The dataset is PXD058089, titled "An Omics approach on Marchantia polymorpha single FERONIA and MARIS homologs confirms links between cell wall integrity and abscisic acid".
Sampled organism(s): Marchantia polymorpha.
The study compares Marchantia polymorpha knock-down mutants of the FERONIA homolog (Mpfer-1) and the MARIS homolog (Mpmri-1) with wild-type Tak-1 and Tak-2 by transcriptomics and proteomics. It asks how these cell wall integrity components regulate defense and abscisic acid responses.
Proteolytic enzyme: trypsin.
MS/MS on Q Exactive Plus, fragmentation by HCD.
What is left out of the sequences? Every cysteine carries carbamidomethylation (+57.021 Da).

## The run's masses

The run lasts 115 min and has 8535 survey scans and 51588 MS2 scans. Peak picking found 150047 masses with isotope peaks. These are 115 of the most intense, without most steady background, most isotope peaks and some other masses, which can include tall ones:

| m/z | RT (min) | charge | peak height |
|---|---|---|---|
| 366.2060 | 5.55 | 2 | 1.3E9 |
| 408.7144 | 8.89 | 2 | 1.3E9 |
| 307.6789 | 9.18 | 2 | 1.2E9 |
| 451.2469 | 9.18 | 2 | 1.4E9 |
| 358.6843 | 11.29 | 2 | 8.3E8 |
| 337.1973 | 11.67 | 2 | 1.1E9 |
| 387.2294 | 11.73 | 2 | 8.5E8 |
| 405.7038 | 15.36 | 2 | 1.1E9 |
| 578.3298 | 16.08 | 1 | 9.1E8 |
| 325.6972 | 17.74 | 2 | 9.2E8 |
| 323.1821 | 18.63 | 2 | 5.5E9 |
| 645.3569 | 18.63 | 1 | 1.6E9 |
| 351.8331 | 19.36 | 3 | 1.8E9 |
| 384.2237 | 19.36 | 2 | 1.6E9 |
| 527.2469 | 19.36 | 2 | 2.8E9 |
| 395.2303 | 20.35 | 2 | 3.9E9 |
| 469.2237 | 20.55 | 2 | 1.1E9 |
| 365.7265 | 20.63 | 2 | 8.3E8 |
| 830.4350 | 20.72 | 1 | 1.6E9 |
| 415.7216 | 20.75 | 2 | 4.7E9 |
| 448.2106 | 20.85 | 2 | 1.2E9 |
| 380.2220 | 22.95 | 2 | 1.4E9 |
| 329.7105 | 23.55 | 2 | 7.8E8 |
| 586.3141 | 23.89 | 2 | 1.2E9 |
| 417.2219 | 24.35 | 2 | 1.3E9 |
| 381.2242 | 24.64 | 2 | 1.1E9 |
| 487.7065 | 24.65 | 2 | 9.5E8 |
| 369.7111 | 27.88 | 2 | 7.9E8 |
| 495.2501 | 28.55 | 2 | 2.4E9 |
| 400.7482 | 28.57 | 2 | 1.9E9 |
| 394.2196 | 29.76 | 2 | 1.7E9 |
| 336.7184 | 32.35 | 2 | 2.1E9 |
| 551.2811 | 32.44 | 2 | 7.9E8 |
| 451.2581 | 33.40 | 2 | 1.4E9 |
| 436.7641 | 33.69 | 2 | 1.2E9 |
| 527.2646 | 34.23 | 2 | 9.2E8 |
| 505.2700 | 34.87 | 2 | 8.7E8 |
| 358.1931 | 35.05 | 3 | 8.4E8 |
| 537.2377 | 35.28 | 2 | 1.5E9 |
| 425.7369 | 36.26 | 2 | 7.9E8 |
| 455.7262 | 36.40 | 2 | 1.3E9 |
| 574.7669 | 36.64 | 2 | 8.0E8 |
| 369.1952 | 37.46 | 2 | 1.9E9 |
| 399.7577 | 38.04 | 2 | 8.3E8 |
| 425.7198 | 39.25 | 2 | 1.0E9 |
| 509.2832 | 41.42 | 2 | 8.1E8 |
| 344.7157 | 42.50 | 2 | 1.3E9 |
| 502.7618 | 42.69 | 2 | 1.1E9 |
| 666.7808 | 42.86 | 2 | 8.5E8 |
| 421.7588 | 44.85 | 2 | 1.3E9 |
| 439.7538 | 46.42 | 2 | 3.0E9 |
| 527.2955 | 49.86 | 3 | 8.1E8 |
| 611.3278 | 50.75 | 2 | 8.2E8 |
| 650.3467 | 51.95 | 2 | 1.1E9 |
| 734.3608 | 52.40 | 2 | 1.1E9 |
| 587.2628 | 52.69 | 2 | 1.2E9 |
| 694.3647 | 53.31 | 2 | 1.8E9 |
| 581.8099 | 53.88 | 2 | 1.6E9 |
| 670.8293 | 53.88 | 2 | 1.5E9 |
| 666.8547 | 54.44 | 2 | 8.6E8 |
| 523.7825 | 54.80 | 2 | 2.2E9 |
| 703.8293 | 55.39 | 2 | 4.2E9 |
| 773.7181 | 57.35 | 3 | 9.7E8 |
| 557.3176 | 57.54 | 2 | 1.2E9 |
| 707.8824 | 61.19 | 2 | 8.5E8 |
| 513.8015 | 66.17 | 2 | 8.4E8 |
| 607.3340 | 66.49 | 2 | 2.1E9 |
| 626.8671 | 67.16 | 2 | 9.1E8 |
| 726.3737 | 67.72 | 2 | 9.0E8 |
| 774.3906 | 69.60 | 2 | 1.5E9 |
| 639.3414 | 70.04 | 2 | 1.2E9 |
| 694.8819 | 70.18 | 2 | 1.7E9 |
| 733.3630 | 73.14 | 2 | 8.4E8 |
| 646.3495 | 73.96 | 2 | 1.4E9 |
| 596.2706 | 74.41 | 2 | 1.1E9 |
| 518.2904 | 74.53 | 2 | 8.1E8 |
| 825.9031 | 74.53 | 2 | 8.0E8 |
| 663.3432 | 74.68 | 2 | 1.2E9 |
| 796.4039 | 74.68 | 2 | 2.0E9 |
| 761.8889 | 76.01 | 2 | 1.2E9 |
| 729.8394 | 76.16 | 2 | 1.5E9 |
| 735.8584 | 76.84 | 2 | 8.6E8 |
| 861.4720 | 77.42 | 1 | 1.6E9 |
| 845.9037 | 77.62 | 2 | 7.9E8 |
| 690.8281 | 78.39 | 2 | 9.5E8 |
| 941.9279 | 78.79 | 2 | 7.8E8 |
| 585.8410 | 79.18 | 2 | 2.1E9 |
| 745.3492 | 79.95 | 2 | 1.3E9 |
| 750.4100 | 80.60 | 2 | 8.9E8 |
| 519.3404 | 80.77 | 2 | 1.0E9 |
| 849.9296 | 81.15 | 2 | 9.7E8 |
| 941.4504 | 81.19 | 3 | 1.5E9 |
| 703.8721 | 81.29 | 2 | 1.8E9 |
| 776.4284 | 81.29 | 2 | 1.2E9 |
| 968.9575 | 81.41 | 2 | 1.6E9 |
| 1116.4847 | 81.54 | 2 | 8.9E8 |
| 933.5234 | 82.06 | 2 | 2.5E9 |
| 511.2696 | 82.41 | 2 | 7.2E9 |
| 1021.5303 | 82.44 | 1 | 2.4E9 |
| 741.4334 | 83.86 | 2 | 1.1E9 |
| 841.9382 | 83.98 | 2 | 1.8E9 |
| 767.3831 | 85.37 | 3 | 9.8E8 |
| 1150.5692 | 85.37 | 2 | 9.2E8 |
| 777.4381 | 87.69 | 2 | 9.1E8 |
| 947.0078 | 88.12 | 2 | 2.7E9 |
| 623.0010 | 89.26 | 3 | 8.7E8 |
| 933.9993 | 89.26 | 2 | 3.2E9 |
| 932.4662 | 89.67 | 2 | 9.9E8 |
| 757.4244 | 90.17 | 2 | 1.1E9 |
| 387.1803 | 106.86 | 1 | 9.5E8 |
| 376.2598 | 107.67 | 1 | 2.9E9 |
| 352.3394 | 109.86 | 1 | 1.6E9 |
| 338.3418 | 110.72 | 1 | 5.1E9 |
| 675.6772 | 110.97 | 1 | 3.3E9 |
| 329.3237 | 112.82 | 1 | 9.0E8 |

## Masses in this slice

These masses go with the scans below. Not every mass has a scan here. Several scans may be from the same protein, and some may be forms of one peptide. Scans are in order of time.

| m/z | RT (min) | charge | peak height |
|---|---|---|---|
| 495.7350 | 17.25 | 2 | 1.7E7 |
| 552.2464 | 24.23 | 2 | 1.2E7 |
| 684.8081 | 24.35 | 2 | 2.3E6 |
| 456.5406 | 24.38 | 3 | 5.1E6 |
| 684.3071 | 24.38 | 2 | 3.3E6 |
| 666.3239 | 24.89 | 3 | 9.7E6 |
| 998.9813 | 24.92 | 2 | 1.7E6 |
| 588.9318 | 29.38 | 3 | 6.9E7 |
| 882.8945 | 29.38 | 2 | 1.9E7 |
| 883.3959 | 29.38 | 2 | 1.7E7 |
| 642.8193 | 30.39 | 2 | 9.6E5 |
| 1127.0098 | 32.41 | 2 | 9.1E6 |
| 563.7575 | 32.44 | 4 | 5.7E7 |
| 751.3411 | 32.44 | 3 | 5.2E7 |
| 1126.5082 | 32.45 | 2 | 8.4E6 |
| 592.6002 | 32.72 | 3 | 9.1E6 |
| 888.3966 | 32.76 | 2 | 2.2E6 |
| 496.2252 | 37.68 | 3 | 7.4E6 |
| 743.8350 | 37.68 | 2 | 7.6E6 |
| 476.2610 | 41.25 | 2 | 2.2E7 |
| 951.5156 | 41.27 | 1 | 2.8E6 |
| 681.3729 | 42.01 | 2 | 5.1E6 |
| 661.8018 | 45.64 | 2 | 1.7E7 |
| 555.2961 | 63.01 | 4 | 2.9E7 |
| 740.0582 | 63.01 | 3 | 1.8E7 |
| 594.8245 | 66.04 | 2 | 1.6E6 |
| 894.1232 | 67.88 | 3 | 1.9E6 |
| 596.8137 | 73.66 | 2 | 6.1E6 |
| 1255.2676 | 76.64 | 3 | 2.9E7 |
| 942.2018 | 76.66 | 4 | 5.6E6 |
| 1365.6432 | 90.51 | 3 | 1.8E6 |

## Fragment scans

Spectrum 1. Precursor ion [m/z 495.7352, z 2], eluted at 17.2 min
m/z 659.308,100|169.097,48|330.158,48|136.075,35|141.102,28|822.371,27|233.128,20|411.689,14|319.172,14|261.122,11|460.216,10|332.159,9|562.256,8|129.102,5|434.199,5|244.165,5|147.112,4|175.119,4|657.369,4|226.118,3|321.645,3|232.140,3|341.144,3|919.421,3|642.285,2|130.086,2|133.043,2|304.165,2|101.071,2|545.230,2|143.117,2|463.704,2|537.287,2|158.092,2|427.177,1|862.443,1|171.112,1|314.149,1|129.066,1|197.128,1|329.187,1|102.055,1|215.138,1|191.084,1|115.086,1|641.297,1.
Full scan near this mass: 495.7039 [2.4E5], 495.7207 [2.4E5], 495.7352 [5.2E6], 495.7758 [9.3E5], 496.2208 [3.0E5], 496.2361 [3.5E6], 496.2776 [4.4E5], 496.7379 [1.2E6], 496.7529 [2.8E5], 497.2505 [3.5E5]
Best hit: APYPQDSGR
Estimated probability: 0.99
Fragment assignments: 175.12 y1, 232.14 y2, 319.17 y3, 434.20 y4, 562.26 y5, 659.31 y6, 330.16 y6^2+, 822.37 y7, 411.69 y7^2+, 919.42 y8, 460.22 y8^2+, 169.10 b2, 332.16 b3, 158.09 y1-NH3, 545.23 y5-NH3, 641.30 y6-H2O, 642.29 y6-NH3, 321.65 y6-NH3^2+, 314.15 b3-H2O, 141.10 a2, 304.17 a3, 226.12 int. PQ, 233.13 int. PY-CO, 261.12 int. PY, 341.14 int. PQD, 101.07 immonium Q, 136.08 immonium Y

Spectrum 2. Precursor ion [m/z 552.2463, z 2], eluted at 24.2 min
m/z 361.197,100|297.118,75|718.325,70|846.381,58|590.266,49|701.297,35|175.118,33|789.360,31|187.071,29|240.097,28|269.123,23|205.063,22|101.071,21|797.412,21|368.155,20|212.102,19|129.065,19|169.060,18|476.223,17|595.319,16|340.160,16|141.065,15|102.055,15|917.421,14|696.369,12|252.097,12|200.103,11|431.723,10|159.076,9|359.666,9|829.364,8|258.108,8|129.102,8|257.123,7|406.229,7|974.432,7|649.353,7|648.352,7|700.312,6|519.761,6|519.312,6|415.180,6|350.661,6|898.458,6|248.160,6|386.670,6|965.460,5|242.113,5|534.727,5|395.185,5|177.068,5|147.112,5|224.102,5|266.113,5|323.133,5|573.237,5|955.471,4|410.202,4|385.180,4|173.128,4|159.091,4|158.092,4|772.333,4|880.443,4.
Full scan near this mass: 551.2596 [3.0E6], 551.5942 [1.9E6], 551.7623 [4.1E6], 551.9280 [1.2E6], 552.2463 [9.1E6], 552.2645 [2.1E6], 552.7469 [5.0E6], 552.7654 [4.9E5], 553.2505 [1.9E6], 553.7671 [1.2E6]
Best hit: EGAGAQNDWR
Estimated probability: 0.99
Fragment assignments: 175.12 y1, 361.20 y2, 476.22 y3, 590.27 y4, 718.33 y5, 359.67 y5^2+, 789.36 y6, 395.19 y6^2+, 846.38 y7, 917.42 y8, 974.43 y9, 187.07 b2, 258.11 b3, 158.09 y1-NH3, 573.24 y4-NH3, 700.31 y5-H2O, 701.30 y5-NH3, 350.66 y5-H2O^2+, 772.33 y6-NH3, 386.67 y6-NH3^2+, 829.36 y7-NH3, 415.18 y7-NH3^2+, 169.06 b2-H2O, 240.10 b3-H2O, 297.12 b4-H2O, 368.16 b5-H2O, 102.06 a1, 159.08 a2, 129.07 int. GA, 200.10 int. AQ, 257.12 int. GAQ, 101.07 immonium Q, 159.09 immonium W

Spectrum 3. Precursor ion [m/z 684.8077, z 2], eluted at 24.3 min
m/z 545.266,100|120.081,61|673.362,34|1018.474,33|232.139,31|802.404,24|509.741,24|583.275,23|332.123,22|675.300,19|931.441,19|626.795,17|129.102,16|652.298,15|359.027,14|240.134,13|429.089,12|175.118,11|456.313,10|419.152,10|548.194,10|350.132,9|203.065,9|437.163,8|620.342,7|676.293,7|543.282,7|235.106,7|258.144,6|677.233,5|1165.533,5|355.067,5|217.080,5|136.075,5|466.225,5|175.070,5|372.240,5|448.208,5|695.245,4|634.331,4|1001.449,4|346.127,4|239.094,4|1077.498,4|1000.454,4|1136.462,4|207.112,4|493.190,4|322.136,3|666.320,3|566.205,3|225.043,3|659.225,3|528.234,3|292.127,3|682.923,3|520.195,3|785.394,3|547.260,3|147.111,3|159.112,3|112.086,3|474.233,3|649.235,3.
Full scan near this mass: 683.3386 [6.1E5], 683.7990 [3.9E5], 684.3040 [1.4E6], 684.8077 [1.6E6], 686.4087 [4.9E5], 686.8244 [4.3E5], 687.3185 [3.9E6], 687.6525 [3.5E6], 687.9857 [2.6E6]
Best hit: DSFSEEKPSEGR picked at isotope +1
Estimated probability: 0.99
Fragment assignments: 175.12 y1, 232.14 y2, 448.21 y4, 545.27 y5, 673.36 y6, 802.40 y7, 931.44 y8, 466.23 y8^2+, 1018.47 y9, 509.74 y9^2+, 1165.53 y10, 583.28 y10^2+, 626.80 y11^2+, 203.07 b2, 350.13 b3, 437.16 b4, 566.21 b5, 695.25 b6, 1136.46 b10, 528.23 y5-NH3, 1000.45 y9-H2O, 1001.45 y9-NH3, 332.12 b3-H2O, 419.15 b4-H2O, 548.19 b5-H2O, 677.23 b6-H2O, 175.07 a2, 322.14 a3, 675.30 precursor-H2O^2+, 207.11 int. SF-CO, 217.08 int. SE, 235.11 int. SF, 240.13 int. EK-H2O, 258.14 int. EK, 493.19 int. FSEE, 112.09 immonium R-NH3, 120.08 immonium F

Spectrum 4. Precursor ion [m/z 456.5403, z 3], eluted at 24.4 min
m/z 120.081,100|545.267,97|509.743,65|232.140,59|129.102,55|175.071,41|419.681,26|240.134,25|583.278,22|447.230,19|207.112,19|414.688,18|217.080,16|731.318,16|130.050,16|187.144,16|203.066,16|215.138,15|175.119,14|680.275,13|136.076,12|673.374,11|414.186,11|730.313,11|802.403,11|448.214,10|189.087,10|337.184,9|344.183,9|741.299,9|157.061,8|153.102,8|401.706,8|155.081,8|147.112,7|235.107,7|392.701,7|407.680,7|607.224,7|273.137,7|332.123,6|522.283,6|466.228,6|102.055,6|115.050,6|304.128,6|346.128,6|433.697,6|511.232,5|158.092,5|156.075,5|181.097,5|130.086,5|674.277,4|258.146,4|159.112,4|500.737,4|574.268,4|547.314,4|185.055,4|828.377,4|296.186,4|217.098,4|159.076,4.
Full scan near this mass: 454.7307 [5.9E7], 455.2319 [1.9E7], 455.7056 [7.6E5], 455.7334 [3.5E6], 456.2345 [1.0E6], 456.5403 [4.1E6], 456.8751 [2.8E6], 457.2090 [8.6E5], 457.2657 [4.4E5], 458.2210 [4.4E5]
Best hit: DSFSEEKPSEGR
Estimated probability: 0.99
Fragment assignments: 175.12 y1, 232.14 y2, 181.10 y3^2+, 448.21 y4, 545.27 y5, 273.14 y5^2+, 337.18 y6^2+, 802.40 y7, 401.71 y7^2+, 466.23 y8^2+, 509.74 y9^2+, 583.28 y10^2+, 203.07 b2, 158.09 y1-NH3, 392.70 y7-H2O^2+, 500.74 y9-H2O^2+, 574.27 y10-H2O^2+, 185.06 b2-H2O, 332.12 b3-H2O, 175.07 a2, 189.09 int. SE-CO, 207.11 int. SF-CO, 217.08 int. SE, 217.10 int. SF-H2O, 235.11 int. SF, 240.13 int. EK-H2O, 258.15 int. EK, 102.06 immonium E, 120.08 immonium F

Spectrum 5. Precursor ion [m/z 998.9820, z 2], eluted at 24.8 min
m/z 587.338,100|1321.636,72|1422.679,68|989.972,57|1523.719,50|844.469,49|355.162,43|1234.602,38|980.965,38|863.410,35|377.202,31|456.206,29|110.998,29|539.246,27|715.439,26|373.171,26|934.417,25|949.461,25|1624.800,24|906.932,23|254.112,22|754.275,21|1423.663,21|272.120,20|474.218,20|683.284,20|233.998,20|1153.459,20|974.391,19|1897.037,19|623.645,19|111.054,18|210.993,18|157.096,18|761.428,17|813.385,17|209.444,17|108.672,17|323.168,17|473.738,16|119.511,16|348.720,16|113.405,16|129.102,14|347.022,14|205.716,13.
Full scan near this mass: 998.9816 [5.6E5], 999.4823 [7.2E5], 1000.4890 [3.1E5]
Best hit: SPSTTTTSSSTDEKPITEK
Estimated probability: 0.99
Fragment assignments: 377.20 y3, 587.34 y5, 715.44 y6, 844.47 y7, 1234.60 y11, 1321.64 y12, 1422.68 y13, 1523.72 y14, 1624.80 y15, 863.41 y16^2+, 906.93 y17^2+, 272.12 b3, 373.17 b4, 474.22 b5, 1153.46 b12, 129.10 y1-H2O, 254.11 b3-H2O, 355.16 b4-H2O, 456.21 b5-H2O, 157.10 a2, 989.97 precursor-H2O^2+

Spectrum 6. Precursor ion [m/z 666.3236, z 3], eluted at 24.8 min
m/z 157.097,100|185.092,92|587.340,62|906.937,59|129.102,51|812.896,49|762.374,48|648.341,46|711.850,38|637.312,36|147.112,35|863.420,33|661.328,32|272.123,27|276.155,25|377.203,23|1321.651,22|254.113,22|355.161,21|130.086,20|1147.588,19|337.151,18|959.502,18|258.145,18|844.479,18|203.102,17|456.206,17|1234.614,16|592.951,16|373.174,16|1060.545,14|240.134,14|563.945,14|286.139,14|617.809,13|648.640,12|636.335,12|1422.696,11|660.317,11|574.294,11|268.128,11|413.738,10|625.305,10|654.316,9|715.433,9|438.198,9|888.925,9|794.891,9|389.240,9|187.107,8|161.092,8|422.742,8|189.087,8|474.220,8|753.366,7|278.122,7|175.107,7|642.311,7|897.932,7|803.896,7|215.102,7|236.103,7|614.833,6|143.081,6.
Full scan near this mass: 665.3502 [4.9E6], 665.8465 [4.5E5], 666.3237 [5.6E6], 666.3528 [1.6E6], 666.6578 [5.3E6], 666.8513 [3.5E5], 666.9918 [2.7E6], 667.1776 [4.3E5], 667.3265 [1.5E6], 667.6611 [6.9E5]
The same neutral mass as scan 5, at another charge and at about the same time. Recurring here: that scan's y5, y6, y7, y11, y12, y13, y16^2+ and y17^2+.
Best hit: SPSTTTTSSSTDEKPITEK
Estimated probability: 0.99
Fragment assignments: 147.11 y1, 276.16 y2, 377.20 y3, 587.34 y5, 715.43 y6, 844.48 y7, 422.74 y7^2+, 959.50 y8, 1060.55 y9, 1147.59 y10, 574.29 y10^2+, 1234.61 y11, 617.81 y11^2+, 1321.65 y12, 661.33 y12^2+, 1422.70 y13, 711.85 y13^2+, 762.37 y14^2+, 812.90 y15^2+, 863.42 y16^2+, 906.94 y17^2+, 637.31 y18^3+, 185.09 b2, 272.12 b3, 373.17 b4, 474.22 b5, 129.10 y1-H2O, 130.09 y1-NH3, 258.15 y2-H2O, 413.74 y7-H2O^2+, 753.37 y14-H2O^2+, 803.90 y15-H2O^2+, 897.93 y17-H2O^2+, 254.11 b3-H2O, 355.16 b4-H2O, 456.21 b5-H2O, 157.10 a2, 660.32 precursor-H2O^3+, 161.09 int. ST-CO, 175.11 int. TT-CO, 189.09 int. ST, 203.10 int. TT, 268.13 int. PST-H2O, 286.14 int. PST

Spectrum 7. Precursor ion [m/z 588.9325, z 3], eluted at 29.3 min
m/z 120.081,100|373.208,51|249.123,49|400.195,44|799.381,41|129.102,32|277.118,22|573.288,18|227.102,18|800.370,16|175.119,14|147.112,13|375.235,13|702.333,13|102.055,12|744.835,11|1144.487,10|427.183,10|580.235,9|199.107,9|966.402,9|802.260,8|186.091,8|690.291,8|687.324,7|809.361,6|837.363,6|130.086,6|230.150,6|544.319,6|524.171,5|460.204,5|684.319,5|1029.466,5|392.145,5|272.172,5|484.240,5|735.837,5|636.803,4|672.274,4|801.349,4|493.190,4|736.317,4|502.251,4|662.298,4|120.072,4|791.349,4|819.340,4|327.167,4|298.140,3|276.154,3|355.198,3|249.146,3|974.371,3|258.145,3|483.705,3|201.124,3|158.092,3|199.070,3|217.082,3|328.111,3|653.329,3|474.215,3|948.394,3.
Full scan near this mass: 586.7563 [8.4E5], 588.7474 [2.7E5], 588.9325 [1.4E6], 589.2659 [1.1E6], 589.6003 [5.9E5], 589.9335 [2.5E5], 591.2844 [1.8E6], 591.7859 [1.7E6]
Best hit: FEDTKDTEPEAEPEK
Estimated probability: 0.99
Fragment assignments: 147.11 y1, 276.15 y2, 373.21 y3, 502.25 y4, 573.29 y5, 702.33 y6, 799.38 y7, 400.20 y7^2+, 1029.47 y9, 1144.49 y10, 636.80 y11^2+, 687.32 y12^2+, 744.84 y13^2+, 809.36 y14^2+, 277.12 b2, 392.15 b3, 493.19 b4, 736.32 b6, 837.36 b7, 966.40 b8, 483.71 b8^2+, 129.10 y1-H2O, 130.09 y1-NH3, 258.15 y2-H2O, 355.20 y3-H2O, 484.24 y4-H2O, 684.32 y6-H2O, 735.84 y13-H2O^2+, 819.34 b7-H2O, 948.39 b8-H2O, 249.12 a2, 199.07 int. DT-H2O, 199.11 int. EP-CO, 217.08 int. DT, 227.10 int. EP, 230.15 int. TK, 298.14 int. PEA, 427.18 int. EPEA, 460.20 int. DTKD, 474.22 int. EDTK, 102.06 immonium E, 120.08 immonium F

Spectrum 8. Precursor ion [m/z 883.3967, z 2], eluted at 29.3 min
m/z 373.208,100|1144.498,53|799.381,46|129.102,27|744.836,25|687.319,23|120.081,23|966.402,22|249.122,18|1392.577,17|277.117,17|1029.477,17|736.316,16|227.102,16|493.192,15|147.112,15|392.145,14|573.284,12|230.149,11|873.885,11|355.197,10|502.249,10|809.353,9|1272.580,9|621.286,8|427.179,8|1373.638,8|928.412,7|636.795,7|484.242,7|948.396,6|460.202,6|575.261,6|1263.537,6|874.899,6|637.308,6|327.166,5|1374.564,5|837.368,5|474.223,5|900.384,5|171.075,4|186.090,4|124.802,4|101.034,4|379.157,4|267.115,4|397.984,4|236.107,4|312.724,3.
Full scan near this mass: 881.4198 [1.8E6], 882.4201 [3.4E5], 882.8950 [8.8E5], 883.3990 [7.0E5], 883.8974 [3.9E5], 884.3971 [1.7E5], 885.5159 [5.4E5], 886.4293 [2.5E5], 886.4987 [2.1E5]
Best hit: FEDTKDTEPEAEPEK picked at isotope +1
Estimated probability: 0.99
Fragment assignments: 147.11 y1, 373.21 y3, 502.25 y4, 573.28 y5, 799.38 y7, 928.41 y8, 1029.48 y9, 1144.50 y10, 1272.58 y11, 636.80 y11^2+, 1373.64 y12, 687.32 y12^2+, 744.84 y13^2+, 809.35 y14^2+, 277.12 b2, 392.15 b3, 493.19 b4, 621.29 b5, 736.32 b6, 837.37 b7, 966.40 b8, 1263.54 b11, 1392.58 b12, 129.10 y1-H2O, 355.20 y3-H2O, 484.24 y4-H2O, 948.40 b8-H2O, 1374.56 b12-H2O, 249.12 a2, 873.89 precursor-H2O^2+, 227.10 int. EP, 230.15 int. TK, 427.18 int. EPEA, 460.20 int. DTKD, 120.08 immonium F

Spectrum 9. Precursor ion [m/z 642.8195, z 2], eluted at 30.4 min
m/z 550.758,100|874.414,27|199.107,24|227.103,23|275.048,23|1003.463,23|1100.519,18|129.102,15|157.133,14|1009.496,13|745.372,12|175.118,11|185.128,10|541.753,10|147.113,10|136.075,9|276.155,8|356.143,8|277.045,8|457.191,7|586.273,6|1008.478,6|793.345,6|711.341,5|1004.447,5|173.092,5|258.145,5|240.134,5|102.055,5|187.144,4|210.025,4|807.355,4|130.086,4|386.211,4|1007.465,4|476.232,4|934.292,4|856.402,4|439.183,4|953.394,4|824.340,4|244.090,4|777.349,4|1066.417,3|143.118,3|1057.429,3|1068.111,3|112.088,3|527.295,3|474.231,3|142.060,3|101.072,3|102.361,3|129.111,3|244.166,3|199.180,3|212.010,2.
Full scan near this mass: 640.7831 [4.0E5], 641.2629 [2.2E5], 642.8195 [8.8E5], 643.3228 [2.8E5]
Best hit: IAPEETPAAEEK
Estimated probability: 0.99
Fragment assignments: 147.11 y1, 276.16 y2, 476.23 y4, 745.37 y7, 874.41 y8, 1003.46 y9, 1100.52 y10, 550.76 y10^2+, 586.27 y11^2+, 185.13 b2, 129.10 y1-H2O, 130.09 y1-NH3, 258.15 y2-H2O, 856.40 y8-H2O, 541.75 y10-H2O^2+, 157.13 a2, 199.11 int. TP, 227.10 int. PE, 240.13 int. PAA, 356.14 int. PEE, 457.19 int. PEET, 102.06 immonium E

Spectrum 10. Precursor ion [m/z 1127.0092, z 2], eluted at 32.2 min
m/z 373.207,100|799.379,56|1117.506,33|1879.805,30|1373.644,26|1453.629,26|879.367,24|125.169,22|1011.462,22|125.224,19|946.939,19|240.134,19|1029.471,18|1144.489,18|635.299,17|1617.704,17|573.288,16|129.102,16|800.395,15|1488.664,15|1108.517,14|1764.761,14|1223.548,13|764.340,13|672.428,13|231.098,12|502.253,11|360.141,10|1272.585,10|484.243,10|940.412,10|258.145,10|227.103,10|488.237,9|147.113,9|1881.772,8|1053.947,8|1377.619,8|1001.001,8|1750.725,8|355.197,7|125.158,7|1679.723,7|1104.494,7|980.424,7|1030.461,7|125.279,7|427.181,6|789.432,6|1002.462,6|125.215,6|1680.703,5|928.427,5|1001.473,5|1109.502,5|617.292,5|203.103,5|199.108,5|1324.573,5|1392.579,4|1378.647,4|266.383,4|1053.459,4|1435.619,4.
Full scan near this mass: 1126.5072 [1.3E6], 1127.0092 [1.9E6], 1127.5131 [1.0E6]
Best hit: TEEKFEDTKDTEPEAEPEK picked at isotope +1
Estimated probability: 0.99
Fragment assignments: 147.11 y1, 373.21 y3, 502.25 y4, 573.29 y5, 799.38 y7, 928.43 y8, 1029.47 y9, 1144.49 y10, 1272.59 y11, 1373.64 y12, 1488.66 y13, 1617.70 y14, 1764.76 y15, 946.94 y16^2+, 1011.46 y17^2+, 231.10 b2, 360.14 b3, 488.24 b4, 635.30 b5, 764.34 b6, 879.37 b7, 980.42 b8, 1108.52 b9, 1223.55 b10, 1324.57 b11, 1453.63 b12, 1679.72 b14, 1879.81 b16, 940.41 b16^2+, 1053.46 b18^2+, 129.10 y1-H2O, 258.15 y2-H2O, 355.20 y3-H2O, 484.24 y4-H2O, 1002.46 y17-H2O^2+, 617.29 b5-H2O, 1435.62 b12-H2O, 203.10 a2, 1117.51 precursor-H2O^2+, 199.11 int. EP-CO, 227.10 int. EP, 427.18 int. EPEA

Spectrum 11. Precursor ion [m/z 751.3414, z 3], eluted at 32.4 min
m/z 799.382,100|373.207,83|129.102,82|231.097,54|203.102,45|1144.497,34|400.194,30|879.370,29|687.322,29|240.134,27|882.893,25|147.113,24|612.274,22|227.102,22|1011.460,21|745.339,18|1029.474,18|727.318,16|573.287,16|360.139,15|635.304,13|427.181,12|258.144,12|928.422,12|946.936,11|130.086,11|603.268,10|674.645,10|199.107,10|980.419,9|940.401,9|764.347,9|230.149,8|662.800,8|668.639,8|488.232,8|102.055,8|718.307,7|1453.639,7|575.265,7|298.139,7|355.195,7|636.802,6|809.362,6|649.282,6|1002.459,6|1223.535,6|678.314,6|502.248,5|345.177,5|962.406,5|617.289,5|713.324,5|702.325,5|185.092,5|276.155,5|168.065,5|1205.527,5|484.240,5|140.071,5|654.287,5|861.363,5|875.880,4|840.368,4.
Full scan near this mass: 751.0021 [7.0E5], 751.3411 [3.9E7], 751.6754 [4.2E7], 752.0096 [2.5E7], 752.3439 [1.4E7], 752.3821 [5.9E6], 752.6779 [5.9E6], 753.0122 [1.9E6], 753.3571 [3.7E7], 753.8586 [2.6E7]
Relative to scan 7, this peptide measures about 487.23 Da heavier. Recurring here: that scan's y6, y7, y7^2+, y9, y10, y11^2+, y12^2+ and y14^2+. Moved by the same mass: scan 7's b2 to 764.35 (b6 here), b3 to 879.37 (b7 here), b4 to 980.42 (b8 here), b6 to 1223.54 (b10 here), b8 to 1453.64 (b12 here).
Best hit: TEEKFEDTKDTEPEAEPEK
Estimated probability: 0.99
Fragment assignments: 147.11 y1, 276.16 y2, 373.21 y3, 502.25 y4, 573.29 y5, 702.33 y6, 799.38 y7, 400.19 y7^2+, 928.42 y8, 1029.47 y9, 1144.50 y10, 636.80 y11^2+, 687.32 y12^2+, 809.36 y14^2+, 882.89 y15^2+, 946.94 y16^2+, 1011.46 y17^2+, 674.65 y17^3+, 231.10 b2, 360.14 b3, 488.23 b4, 635.30 b5, 764.35 b6, 879.37 b7, 980.42 b8, 1223.54 b10, 612.27 b10^2+, 662.80 b11^2+, 1453.64 b12, 727.32 b12^2+, 840.37 b14^2+, 875.88 b15^2+, 940.40 b16^2+, 129.10 y1-H2O, 130.09 y1-NH3, 258.14 y2-H2O, 355.20 y3-H2O, 484.24 y4-H2O, 678.31 y12-H2O^2+, 1002.46 y17-H2O^2+, 617.29 b5-H2O, 861.36 b7-H2O, 962.41 b8-H2O, 1205.53 b10-H2O, 603.27 b10-H2O^2+, 654.29 b11-NH3^2+, 718.31 b12-H2O^2+, 203.10 a2, 745.34 precursor-H2O^3+, 199.11 int. EP-CO, 227.10 int. EP, 230.15 int. TK, 298.14 int. PEA, 345.18 int. DTK, 427.18 int. EPEA, 102.06 immonium E

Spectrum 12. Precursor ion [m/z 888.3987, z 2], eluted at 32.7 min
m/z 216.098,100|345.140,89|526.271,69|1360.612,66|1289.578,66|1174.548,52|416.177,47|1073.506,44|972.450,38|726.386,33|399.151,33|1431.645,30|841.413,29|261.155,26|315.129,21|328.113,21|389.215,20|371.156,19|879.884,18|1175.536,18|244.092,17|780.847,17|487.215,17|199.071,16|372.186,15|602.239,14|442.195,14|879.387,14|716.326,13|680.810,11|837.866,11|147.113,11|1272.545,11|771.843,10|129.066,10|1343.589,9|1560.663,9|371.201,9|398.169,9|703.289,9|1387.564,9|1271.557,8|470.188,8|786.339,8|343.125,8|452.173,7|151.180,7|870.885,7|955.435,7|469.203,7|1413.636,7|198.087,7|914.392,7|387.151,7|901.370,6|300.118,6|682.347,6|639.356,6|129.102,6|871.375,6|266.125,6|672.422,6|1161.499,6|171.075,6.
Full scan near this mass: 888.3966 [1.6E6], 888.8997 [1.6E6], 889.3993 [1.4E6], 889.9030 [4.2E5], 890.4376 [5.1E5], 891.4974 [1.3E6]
Best hit: TNEAADTTMDSIHQNK
Estimated probability: 0.99
Fragment assignments: 147.11 y1, 261.16 y2, 389.22 y3, 526.27 y4, 639.36 y5, 726.39 y6, 841.41 y7, 972.45 y8, 1073.51 y9, 1174.55 y10, 1289.58 y11, 1360.61 y12, 680.81 y12^2+, 1431.65 y13, 716.33 y13^2+, 780.85 y14^2+, 837.87 y15^2+, 216.10 b2, 345.14 b3, 416.18 b4, 487.22 b5, 602.24 b6, 703.29 b7, 1387.56 b13, 129.10 y1-H2O, 371.20 y3-H2O, 372.19 y3-NH3, 955.44 y8-NH3, 1271.56 y11-H2O, 1272.55 y11-NH3, 1343.59 y12-NH3, 1413.64 y13-H2O, 771.84 y14-H2O^2+, 198.09 b2-H2O, 199.07 b2-NH3, 328.11 b3-NH3, 398.17 b4-H2O, 399.15 b4-NH3, 469.20 b5-H2O, 470.19 b5-NH3, 879.39 precursor-H2O^2+, 879.88 precursor-NH3^2+, 244.09 int. NE, 266.13 int. HQ, 315.13 int. NEA, 387.15 int. EAAD

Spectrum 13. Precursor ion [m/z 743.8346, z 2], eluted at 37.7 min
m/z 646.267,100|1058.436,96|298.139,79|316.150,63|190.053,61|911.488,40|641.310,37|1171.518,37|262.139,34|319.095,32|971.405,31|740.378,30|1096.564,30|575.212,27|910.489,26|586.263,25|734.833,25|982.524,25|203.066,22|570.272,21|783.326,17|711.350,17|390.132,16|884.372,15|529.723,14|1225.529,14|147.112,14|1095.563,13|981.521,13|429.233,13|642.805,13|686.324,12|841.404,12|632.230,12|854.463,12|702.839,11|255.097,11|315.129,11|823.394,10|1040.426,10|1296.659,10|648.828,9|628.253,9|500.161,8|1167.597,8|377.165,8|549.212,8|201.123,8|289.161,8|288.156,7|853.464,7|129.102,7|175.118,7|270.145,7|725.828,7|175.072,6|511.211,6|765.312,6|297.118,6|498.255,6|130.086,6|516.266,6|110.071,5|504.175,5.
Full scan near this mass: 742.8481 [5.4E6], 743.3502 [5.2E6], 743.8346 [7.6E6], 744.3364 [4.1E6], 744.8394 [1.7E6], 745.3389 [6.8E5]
Best hit: DSLLSSTHPGDDDK
Estimated probability: 0.99
Fragment assignments: 147.11 y1, 262.14 y2, 377.17 y3, 549.21 y5, 646.27 y6, 783.33 y7, 884.37 y8, 971.41 y9, 1058.44 y10, 529.72 y10^2+, 1171.52 y11, 586.26 y11^2+, 642.81 y12^2+, 686.32 y13^2+, 203.07 b2, 316.15 b3, 429.23 b4, 516.27 b5, 841.40 b8, 1225.53 b12, 129.10 y1-H2O, 130.09 y1-NH3, 628.25 y6-H2O, 765.31 y7-H2O, 1040.43 y10-H2O, 298.14 b3-H2O, 498.26 b5-H2O, 823.39 b8-H2O, 175.07 a2, 288.16 a3, 734.83 precursor-H2O^2+, 201.12 int. SL, 500.16 int. PGDDD, 110.07 immonium H

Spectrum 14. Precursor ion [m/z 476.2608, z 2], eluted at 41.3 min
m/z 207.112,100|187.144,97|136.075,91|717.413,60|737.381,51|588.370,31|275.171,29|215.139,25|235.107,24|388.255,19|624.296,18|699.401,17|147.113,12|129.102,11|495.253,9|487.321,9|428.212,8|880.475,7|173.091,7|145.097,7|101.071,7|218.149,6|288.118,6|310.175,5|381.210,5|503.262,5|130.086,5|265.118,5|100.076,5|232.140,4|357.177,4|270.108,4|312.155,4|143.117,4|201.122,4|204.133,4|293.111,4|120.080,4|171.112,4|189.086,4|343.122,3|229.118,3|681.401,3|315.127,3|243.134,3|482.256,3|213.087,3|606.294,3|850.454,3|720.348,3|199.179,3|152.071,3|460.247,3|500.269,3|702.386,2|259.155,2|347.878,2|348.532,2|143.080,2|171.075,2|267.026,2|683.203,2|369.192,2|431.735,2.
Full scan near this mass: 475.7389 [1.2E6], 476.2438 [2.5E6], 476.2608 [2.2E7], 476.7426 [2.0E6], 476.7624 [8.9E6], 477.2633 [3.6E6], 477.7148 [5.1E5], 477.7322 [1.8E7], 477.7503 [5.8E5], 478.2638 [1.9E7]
Best hit: AYETVLGAK
Estimated probability: 0.99
Fragment assignments: 147.11 y1, 218.15 y2, 275.17 y3, 388.26 y4, 487.32 y5, 588.37 y6, 717.41 y7, 880.48 y8, 235.11 b2, 129.10 y1-H2O, 130.09 y1-NH3, 201.12 y2-NH3, 699.40 y7-H2O, 431.74 y8-H2O^2+, 207.11 a2, 143.12 int. LG-CO, 171.11 int. LG, 265.12 int. YE-CO, 293.11 int. YE, 136.08 immonium Y

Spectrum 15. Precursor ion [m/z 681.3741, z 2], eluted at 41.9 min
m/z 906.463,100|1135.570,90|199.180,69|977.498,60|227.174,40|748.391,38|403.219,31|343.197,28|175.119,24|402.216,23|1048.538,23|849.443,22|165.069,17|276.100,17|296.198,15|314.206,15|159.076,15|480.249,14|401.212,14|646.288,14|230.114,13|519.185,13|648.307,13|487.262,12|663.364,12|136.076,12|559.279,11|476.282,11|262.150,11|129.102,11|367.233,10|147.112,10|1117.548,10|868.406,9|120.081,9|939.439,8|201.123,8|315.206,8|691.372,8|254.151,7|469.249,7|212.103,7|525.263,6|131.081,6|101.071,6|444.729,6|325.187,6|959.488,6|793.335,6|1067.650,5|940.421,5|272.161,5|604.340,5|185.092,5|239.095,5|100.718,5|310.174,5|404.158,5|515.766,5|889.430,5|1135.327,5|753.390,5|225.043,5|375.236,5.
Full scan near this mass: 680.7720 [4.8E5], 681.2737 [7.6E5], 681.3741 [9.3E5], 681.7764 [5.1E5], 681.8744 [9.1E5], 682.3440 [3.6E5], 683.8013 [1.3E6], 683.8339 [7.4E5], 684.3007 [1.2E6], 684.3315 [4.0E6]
Best hit: ILSAAGTGSQTISR
Estimated probability: 0.99
Fragment assignments: 175.12 y1, 262.15 y2, 375.24 y3, 476.28 y4, 604.34 y5, 691.37 y6, 748.39 y7, 849.44 y8, 906.46 y9, 977.50 y10, 1048.54 y11, 1135.57 y12, 227.17 b2, 314.21 b3, 889.43 y9-NH3, 444.73 y9-H2O^2+, 959.49 y10-H2O, 480.25 y10-H2O^2+, 515.77 y11-H2O^2+, 1117.55 y12-H2O, 559.28 y12-H2O^2+, 296.20 b3-H2O, 367.23 b4-H2O, 199.18 a2, 131.08 int. SA-CO, 159.08 int. SA, 201.12 int. LS, 212.10 int. QT-H2O, 230.11 int. QT, 254.15 int. LSA-H2O, 272.16 int. LSA, 325.19 int. QTI-H2O, 343.20 int. QTI, 101.07 immonium Q

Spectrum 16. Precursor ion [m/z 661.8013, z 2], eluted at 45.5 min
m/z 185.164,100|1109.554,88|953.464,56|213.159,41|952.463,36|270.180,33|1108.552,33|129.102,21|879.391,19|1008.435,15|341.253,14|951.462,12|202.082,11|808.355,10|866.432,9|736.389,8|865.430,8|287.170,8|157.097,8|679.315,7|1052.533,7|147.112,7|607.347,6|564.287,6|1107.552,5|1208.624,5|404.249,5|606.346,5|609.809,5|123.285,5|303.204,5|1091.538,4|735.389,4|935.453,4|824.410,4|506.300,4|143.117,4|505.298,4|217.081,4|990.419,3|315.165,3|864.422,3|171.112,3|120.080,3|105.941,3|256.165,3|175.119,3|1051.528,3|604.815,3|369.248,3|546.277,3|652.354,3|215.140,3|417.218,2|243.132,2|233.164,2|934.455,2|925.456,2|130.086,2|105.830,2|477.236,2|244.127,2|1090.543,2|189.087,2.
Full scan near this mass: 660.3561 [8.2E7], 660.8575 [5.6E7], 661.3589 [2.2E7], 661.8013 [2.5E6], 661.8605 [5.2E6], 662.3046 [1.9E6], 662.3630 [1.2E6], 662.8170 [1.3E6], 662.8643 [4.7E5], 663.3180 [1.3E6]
Best hit: SGGLEAEDFNQR
Estimated probability: 0.90
Fragment assignments: 175.12 y1, 417.22 y3, 564.29 y4, 679.32 y5, 808.36 y6, 879.39 y7, 1008.44 y8, 202.08 b3, 315.17 b4, 546.28 y4-H2O, 990.42 y8-H2O, 287.17 a4, 120.08 immonium F

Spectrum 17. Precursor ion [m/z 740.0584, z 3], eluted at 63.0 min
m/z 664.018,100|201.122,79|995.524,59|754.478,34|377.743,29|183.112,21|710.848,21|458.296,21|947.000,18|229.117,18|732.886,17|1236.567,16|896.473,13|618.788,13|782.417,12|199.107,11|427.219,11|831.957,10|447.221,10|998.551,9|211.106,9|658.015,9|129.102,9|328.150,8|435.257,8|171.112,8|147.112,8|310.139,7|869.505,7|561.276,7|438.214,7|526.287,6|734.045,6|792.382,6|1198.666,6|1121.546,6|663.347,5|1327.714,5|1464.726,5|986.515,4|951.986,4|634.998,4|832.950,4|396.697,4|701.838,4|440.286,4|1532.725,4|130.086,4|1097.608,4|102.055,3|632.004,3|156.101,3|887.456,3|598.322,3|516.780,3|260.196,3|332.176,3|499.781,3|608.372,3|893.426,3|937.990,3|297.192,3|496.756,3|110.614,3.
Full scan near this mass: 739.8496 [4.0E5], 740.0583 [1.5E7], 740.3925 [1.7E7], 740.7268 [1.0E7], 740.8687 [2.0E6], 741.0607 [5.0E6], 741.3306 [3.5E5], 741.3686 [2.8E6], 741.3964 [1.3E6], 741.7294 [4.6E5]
Best hit: EVPTEVVHETVEDPAKPTLK
Estimated probability: 0.99
Fragment assignments: 147.11 y1, 260.20 y2, 458.30 y4, 754.48 y7, 377.74 y7^2+, 869.51 y8, 435.26 y8^2+, 998.55 y9, 499.78 y9^2+, 1097.61 y10, 1198.67 y11, 1327.71 y12, 732.89 y13^2+, 782.42 y14^2+, 831.96 y15^2+, 896.47 y16^2+, 947.00 y17^2+, 995.52 y18^2+, 664.02 y18^3+, 229.12 b2, 427.22 b4, 1121.55 b10, 561.28 b10^2+, 129.10 y1-H2O, 130.09 y1-NH3, 440.29 y4-H2O, 937.99 y17-H2O^2+, 986.52 y18-H2O^2+, 211.11 b2-H2O, 102.06 a1, 201.12 a2, 734.05 precursor-H2O^3+, 171.11 int. PT-CO, 199.11 int. PT, 297.19 int. PAK, 310.14 int. PTE-H2O, 328.15 int. PTE, 526.29 int. PTEVV, 608.37 int. PAKPTL, 663.35 int. PTEVVH

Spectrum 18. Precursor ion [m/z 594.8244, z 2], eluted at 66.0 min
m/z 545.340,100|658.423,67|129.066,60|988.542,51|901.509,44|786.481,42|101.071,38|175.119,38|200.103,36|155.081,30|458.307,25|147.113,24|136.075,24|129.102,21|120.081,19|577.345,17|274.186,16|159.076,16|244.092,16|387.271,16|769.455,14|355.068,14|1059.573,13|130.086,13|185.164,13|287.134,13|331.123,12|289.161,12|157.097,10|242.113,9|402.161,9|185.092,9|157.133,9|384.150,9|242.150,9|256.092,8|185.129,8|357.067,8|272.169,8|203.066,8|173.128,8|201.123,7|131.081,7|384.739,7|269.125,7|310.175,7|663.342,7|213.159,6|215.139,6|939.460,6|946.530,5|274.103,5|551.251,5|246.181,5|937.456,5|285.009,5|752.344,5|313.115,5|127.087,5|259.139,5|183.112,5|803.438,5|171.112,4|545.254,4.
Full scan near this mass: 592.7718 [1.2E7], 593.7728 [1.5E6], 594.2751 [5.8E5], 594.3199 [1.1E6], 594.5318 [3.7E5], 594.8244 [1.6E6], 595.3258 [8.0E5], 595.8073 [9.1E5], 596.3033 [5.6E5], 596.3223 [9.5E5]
Best hit: GAASDQLSALVR picked at isotope +1
Estimated probability: 0.99
Fragment assignments: 175.12 y1, 274.19 y2, 387.27 y3, 458.31 y4, 545.34 y5, 658.42 y6, 786.48 y7, 901.51 y8, 988.54 y9, 1059.57 y10, 129.07 b2, 200.10 b3, 287.13 b4, 402.16 b5, 769.46 y7-NH3, 384.74 y7-H2O^2+, 269.13 b4-H2O, 384.15 b5-H2O, 101.07 a2, 259.14 a4, 131.08 int. AS-CO, 157.13 int. AL-CO, 159.08 int. AS, 173.13 int. LS-CO, 183.11 int. LS-H2O, 185.13 int. AL, 185.16 int. LV-CO, 201.12 int. LS, 203.07 int. SD, 213.16 int. LV, 242.15 int. QL, 244.09 int. DQ, 256.09 int. ASD-H2O, 274.10 int. ASD, 313.12 int. SDQ-H2O, 331.12 int. SDQ

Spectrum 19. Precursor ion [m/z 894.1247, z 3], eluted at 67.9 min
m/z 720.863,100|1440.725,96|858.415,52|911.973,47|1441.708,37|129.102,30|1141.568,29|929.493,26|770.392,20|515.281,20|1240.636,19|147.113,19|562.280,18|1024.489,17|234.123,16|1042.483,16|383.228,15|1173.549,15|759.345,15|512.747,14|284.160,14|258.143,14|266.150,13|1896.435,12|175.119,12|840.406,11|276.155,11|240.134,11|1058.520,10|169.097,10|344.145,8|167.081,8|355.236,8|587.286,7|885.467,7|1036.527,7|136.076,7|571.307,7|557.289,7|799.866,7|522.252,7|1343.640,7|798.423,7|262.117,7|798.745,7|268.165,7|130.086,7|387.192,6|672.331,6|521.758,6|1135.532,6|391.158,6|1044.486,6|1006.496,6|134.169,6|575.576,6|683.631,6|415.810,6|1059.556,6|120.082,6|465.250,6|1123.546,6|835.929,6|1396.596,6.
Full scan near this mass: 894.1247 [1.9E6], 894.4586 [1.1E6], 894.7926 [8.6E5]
Best hit: ASEKVDEVPSVVPAVDEPKEAVEEK
Estimated probability: 0.99
Fragment assignments: 147.11 y1, 276.16 y2, 929.49 y8, 465.25 y8^2+, 1058.52 y9, 1173.55 y10, 587.29 y10^2+, 672.33 y12^2+, 1440.73 y13, 720.86 y13^2+, 770.39 y14^2+, 911.97 y17^2+, 798.42 y22^3+, 515.28 b5, 258.14 b5^2+, 759.35 b7, 858.42 b8, 521.76 b10^2+, 1141.57 b11, 1240.64 b12, 129.10 y1-H2O, 130.09 y1-NH3, 387.19 y3-H2O, 557.29 y5-H2O, 840.41 b8-H2O, 1024.49 b10-H2O, 512.75 b10-H2O^2+, 1123.55 b11-H2O, 562.28 b11-H2O^2+, 169.10 int. PA, 266.15 int. VPS-H2O, 268.17 int. VPA, 284.16 int. VPS, 344.15 int. VDE, 383.23 int. VPSV

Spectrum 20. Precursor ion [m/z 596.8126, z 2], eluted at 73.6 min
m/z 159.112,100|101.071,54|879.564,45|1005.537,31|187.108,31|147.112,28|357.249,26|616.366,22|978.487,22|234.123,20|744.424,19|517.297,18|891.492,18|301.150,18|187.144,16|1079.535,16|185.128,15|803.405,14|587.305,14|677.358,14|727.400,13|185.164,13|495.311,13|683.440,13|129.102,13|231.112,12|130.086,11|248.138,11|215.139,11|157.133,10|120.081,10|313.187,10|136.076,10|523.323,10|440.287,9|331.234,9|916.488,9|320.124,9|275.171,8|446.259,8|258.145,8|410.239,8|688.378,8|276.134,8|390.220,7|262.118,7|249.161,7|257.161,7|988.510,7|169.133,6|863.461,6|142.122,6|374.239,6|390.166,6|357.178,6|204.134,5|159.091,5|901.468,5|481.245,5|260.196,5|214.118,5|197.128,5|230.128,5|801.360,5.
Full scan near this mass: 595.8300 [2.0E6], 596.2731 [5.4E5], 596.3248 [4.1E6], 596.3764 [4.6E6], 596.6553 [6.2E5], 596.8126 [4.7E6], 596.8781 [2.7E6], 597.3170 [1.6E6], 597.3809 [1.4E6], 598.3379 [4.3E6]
Best hit: ITDSVSSLWGK
Estimated probability: 0.99
Fragment assignments: 147.11 y1, 204.13 y2, 677.36 y6, 863.46 y8, 978.49 y9, 1079.54 y10, 215.14 b2, 129.10 y1-H2O, 130.09 y1-NH3, 187.11 y2-NH3, 197.13 b2-H2O, 187.14 a2, 159.09 immonium W
Probable second peptide in the scan: SVNFQVADALK (2+), giving 260.20 y2, 301.15 b3, 331.23 y3, 446.26 y4, 517.30 y5, 616.37 y6, 744.42 y7, 891.49 y8, 1005.54 y9

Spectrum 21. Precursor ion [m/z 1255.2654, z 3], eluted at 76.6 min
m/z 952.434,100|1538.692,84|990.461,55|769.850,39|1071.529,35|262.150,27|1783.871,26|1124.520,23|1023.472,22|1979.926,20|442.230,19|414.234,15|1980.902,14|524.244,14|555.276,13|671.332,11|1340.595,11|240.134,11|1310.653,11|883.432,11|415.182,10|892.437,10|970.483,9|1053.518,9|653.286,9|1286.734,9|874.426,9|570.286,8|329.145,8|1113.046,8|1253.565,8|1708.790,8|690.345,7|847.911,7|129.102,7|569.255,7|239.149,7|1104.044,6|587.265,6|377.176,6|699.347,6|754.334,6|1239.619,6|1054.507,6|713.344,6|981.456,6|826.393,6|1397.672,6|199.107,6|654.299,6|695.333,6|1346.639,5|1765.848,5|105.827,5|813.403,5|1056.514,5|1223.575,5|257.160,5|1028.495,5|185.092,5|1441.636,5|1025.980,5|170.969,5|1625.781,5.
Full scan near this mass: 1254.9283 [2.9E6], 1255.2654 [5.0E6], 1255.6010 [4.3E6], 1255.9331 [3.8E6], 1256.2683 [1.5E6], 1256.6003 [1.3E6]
Best hit: KQPTDTPTTTPAASLDSAPSSGLPTSETAPTTEFDSR picked at isotope +1
Estimated probability: 0.99
Fragment assignments: 262.15 y2, 377.18 y3, 524.24 y4, 653.29 y5, 754.33 y6, 952.43 y8, 1023.47 y9, 1124.52 y10, 1253.57 y11, 1340.60 y12, 1441.64 y13, 1538.69 y14, 769.85 y14^2+, 826.39 y15^2+, 1708.79 y16, 1979.93 y19, 990.46 y19^2+, 1025.98 y20^2+, 1346.64 y27^2+, 257.16 b2, 570.29 b5, 671.33 b6, 970.48 b9, 1071.53 b10, 1239.62 b12, 1310.65 b13, 699.35 b14^2+, 813.40 b16^2+, 1783.87 b18, 892.44 b18^2+, 1056.51 b22^2+, 1113.05 b23^2+, 981.46 y19-H2O^2+, 239.15 b2-H2O, 240.13 b2-NH3, 1053.52 b10-H2O, 1054.51 b10-NH3, 690.35 b14-H2O^2+, 847.91 b17-H2O^2+, 1765.85 b18-H2O, 883.43 b18-H2O^2+, 1104.04 b23-H2O^2+, 185.09 int. PS, 199.11 int. PT, 329.15 int. PSSG, 415.18 int. PTDT, 442.23 int. PSSGL, 555.28 int. PAASLD, 587.27 int. PTSETA

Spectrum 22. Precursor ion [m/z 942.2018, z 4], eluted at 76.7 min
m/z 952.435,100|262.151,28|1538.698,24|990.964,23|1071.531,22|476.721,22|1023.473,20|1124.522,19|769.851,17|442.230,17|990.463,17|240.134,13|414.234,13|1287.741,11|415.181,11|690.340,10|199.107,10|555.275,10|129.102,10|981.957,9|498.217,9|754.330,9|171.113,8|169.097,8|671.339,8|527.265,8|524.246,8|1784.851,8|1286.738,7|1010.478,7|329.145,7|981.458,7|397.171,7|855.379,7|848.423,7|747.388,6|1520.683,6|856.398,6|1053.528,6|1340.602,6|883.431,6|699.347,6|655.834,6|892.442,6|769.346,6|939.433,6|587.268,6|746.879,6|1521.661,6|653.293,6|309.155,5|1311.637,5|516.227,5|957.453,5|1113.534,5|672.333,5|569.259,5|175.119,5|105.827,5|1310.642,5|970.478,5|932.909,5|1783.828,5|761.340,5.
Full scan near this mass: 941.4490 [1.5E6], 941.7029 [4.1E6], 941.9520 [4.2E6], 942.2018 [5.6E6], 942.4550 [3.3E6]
Best hit: KQPTDTPTTTPAASLDSAPSSGLPTSETAPTTEFDSR picked at isotope +3
Estimated probability: 0.90
Fragment assignments: 175.12 y1, 262.15 y2, 524.25 y4, 653.29 y5, 754.33 y6, 855.38 y7, 952.44 y8, 476.72 y8^2+, 1023.47 y9, 1124.52 y10, 1340.60 y12, 1538.70 y14, 769.85 y14^2+, 990.46 y19^2+, 671.34 b6, 970.48 b9, 1071.53 b10, 655.83 b13^2+, 699.35 b14^2+, 892.44 b18^2+, 1520.68 y14-H2O, 1521.66 y14-NH3, 761.34 y14-NH3^2+, 981.46 y19-H2O^2+, 981.96 y19-NH3^2+, 240.13 b2-NH3, 169.10 b3-NH3^2+, 1053.53 b10-H2O, 527.27 b10-H2O^2+, 690.34 b14-H2O^2+, 746.88 b15-H2O^2+, 883.43 b18-H2O^2+, 171.11 int. GL, 199.11 int. PT, 329.15 int. PSSG, 415.18 int. PTDT, 442.23 int. PSSGL, 516.23 int. PTSET, 555.28 int. PAASLD, 587.27 int. PTSETA, 990.96 y19^2+ 13C

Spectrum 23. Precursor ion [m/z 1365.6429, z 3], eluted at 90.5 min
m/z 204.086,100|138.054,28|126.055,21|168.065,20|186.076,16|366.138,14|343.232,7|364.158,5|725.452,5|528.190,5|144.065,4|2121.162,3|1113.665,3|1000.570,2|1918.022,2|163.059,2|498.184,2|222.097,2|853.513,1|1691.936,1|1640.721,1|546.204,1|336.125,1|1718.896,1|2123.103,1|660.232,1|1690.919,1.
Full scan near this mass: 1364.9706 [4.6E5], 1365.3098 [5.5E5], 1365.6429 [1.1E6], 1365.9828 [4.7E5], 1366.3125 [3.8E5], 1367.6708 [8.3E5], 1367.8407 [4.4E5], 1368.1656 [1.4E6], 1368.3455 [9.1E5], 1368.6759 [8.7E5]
Best hit: unassigned

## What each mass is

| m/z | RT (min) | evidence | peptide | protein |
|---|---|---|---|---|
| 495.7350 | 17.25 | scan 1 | APYPQDSGR | Cytochrome c-552/DMSO reductase-like haem-binding domain-containing protein (A0A176VJZ4) |
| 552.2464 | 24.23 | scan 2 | EGAGAQNDWR | Cytochrome c-552/DMSO reductase-like haem-binding domain-containing protein (A0A176VJZ4) |
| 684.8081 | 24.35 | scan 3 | DSFSEEKPSEGR picked at isotope +1 | Uncharacterized protein (A0AAF6AKZ8) |
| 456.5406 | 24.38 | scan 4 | DSFSEEKPSEGR | Uncharacterized protein (A0AAF6AKZ8) |
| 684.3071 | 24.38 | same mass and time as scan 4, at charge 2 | DSFSEEKPSEGR | Uncharacterized protein (A0AAF6AKZ8) |
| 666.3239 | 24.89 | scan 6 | SPSTTTTSSSTDEKPITEK | Uncharacterized protein (A0AAF6AKZ8) |
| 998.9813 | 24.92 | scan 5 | SPSTTTTSSSTDEKPITEK | Uncharacterized protein (A0AAF6AKZ8) |
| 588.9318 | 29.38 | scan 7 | FEDTKDTEPEAEPEK | Uncharacterized protein (A0A176W0X1) |
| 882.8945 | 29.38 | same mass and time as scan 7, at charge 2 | FEDTKDTEPEAEPEK | Uncharacterized protein (A0A176W0X1) |
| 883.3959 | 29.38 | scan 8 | FEDTKDTEPEAEPEK picked at isotope +1 | Uncharacterized protein (A0A176W0X1) |
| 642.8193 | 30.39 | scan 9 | IAPEETPAAEEK | Uncharacterized protein (A0A176W0X1) |
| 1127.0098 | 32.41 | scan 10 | TEEKFEDTKDTEPEAEPEK picked at isotope +1 | Uncharacterized protein (A0A176W0X1) |
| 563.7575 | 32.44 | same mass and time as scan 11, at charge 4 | TEEKFEDTKDTEPEAEPEK | Uncharacterized protein (A0A176W0X1) |
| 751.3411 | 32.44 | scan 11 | TEEKFEDTKDTEPEAEPEK | Uncharacterized protein (A0A176W0X1) |
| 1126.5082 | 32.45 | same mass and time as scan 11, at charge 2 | TEEKFEDTKDTEPEAEPEK | Uncharacterized protein (A0A176W0X1) |
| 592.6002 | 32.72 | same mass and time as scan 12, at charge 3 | TNEAADTTMDSIHQNK | Uncharacterized protein (A0AAF6AKZ8) |
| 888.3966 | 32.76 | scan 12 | TNEAADTTMDSIHQNK | Uncharacterized protein (A0AAF6AKZ8) |
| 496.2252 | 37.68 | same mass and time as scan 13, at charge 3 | DSLLSSTHPGDDDK | Uncharacterized protein (A0AAF6AKZ8) |
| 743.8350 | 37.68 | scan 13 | DSLLSSTHPGDDDK | Uncharacterized protein (A0AAF6AKZ8) |
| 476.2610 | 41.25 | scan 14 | AYETVLGAK | Uncharacterized protein (A0AAF6AKZ8) |
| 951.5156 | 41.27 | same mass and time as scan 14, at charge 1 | AYETVLGAK | Uncharacterized protein (A0AAF6AKZ8) |
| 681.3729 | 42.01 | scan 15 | ILSAAGTGSQTISR | Cytochrome c-552/DMSO reductase-like haem-binding domain-containing protein (A0A176VJZ4) |
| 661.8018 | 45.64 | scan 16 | SGGLEAEDFNQR | Uncharacterized protein (A0AAF6AKZ8) |
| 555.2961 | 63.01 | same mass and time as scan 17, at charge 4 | EVPTEVVHETVEDPAKPTLK | Uncharacterized protein (A0A176W0X1) |
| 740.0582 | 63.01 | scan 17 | EVPTEVVHETVEDPAKPTLK | Uncharacterized protein (A0A176W0X1) |
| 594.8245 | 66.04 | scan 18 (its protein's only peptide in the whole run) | GAASDQLSALVR picked at isotope +1 | MED18 (rests on one peptide) |
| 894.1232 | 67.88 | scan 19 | ASEKVDEVPSVVPAVDEPKEAVEEK | Uncharacterized protein (A0A176W0X1) |
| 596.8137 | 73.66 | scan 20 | ITDSVSSLWGK | Uncharacterized protein (A0AAF6AKZ8) |
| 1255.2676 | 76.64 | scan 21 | KQPTDTPTTTPAASLDSAPSSGLPTSETAPTTEFDSR picked at isotope +1 | Uncharacterized protein (A0AAF6AKZ8) |
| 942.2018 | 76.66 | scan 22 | KQPTDTPTTTPAASLDSAPSSGLPTSETAPTTEFDSR picked at isotope +3 | Uncharacterized protein (A0AAF6AKZ8) |
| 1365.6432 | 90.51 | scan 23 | unassigned | - |

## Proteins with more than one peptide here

- Scans 1, 2 and 15: 3 peptides of Cytochrome c-552/DMSO reductase-like haem-binding domain-containing protein (AXG93_3833s1230, A0A176VJZ4). These scans cover residues 81-89, 217-226 and 314-327 of its 368 residues.
- Scans 3, 4, 5, 6, 12, 13, 14, 16, 20, 21 and 22: 8 peptides of Uncharacterized protein (Mp_1g03150, A0AAF6AKZ8). These scans cover residues 120-131, 194-205, 266-293, 300-315, 341-354 and 425-472 of its 474 residues.
- Scans 7, 8, 9, 10, 11, 17 and 19: 5 peptides of Uncharacterized protein (AXG93_3751s1060, A0A176W0X1). These scans cover residues 2-26, 32-62 and 90-109 of its 120 residues.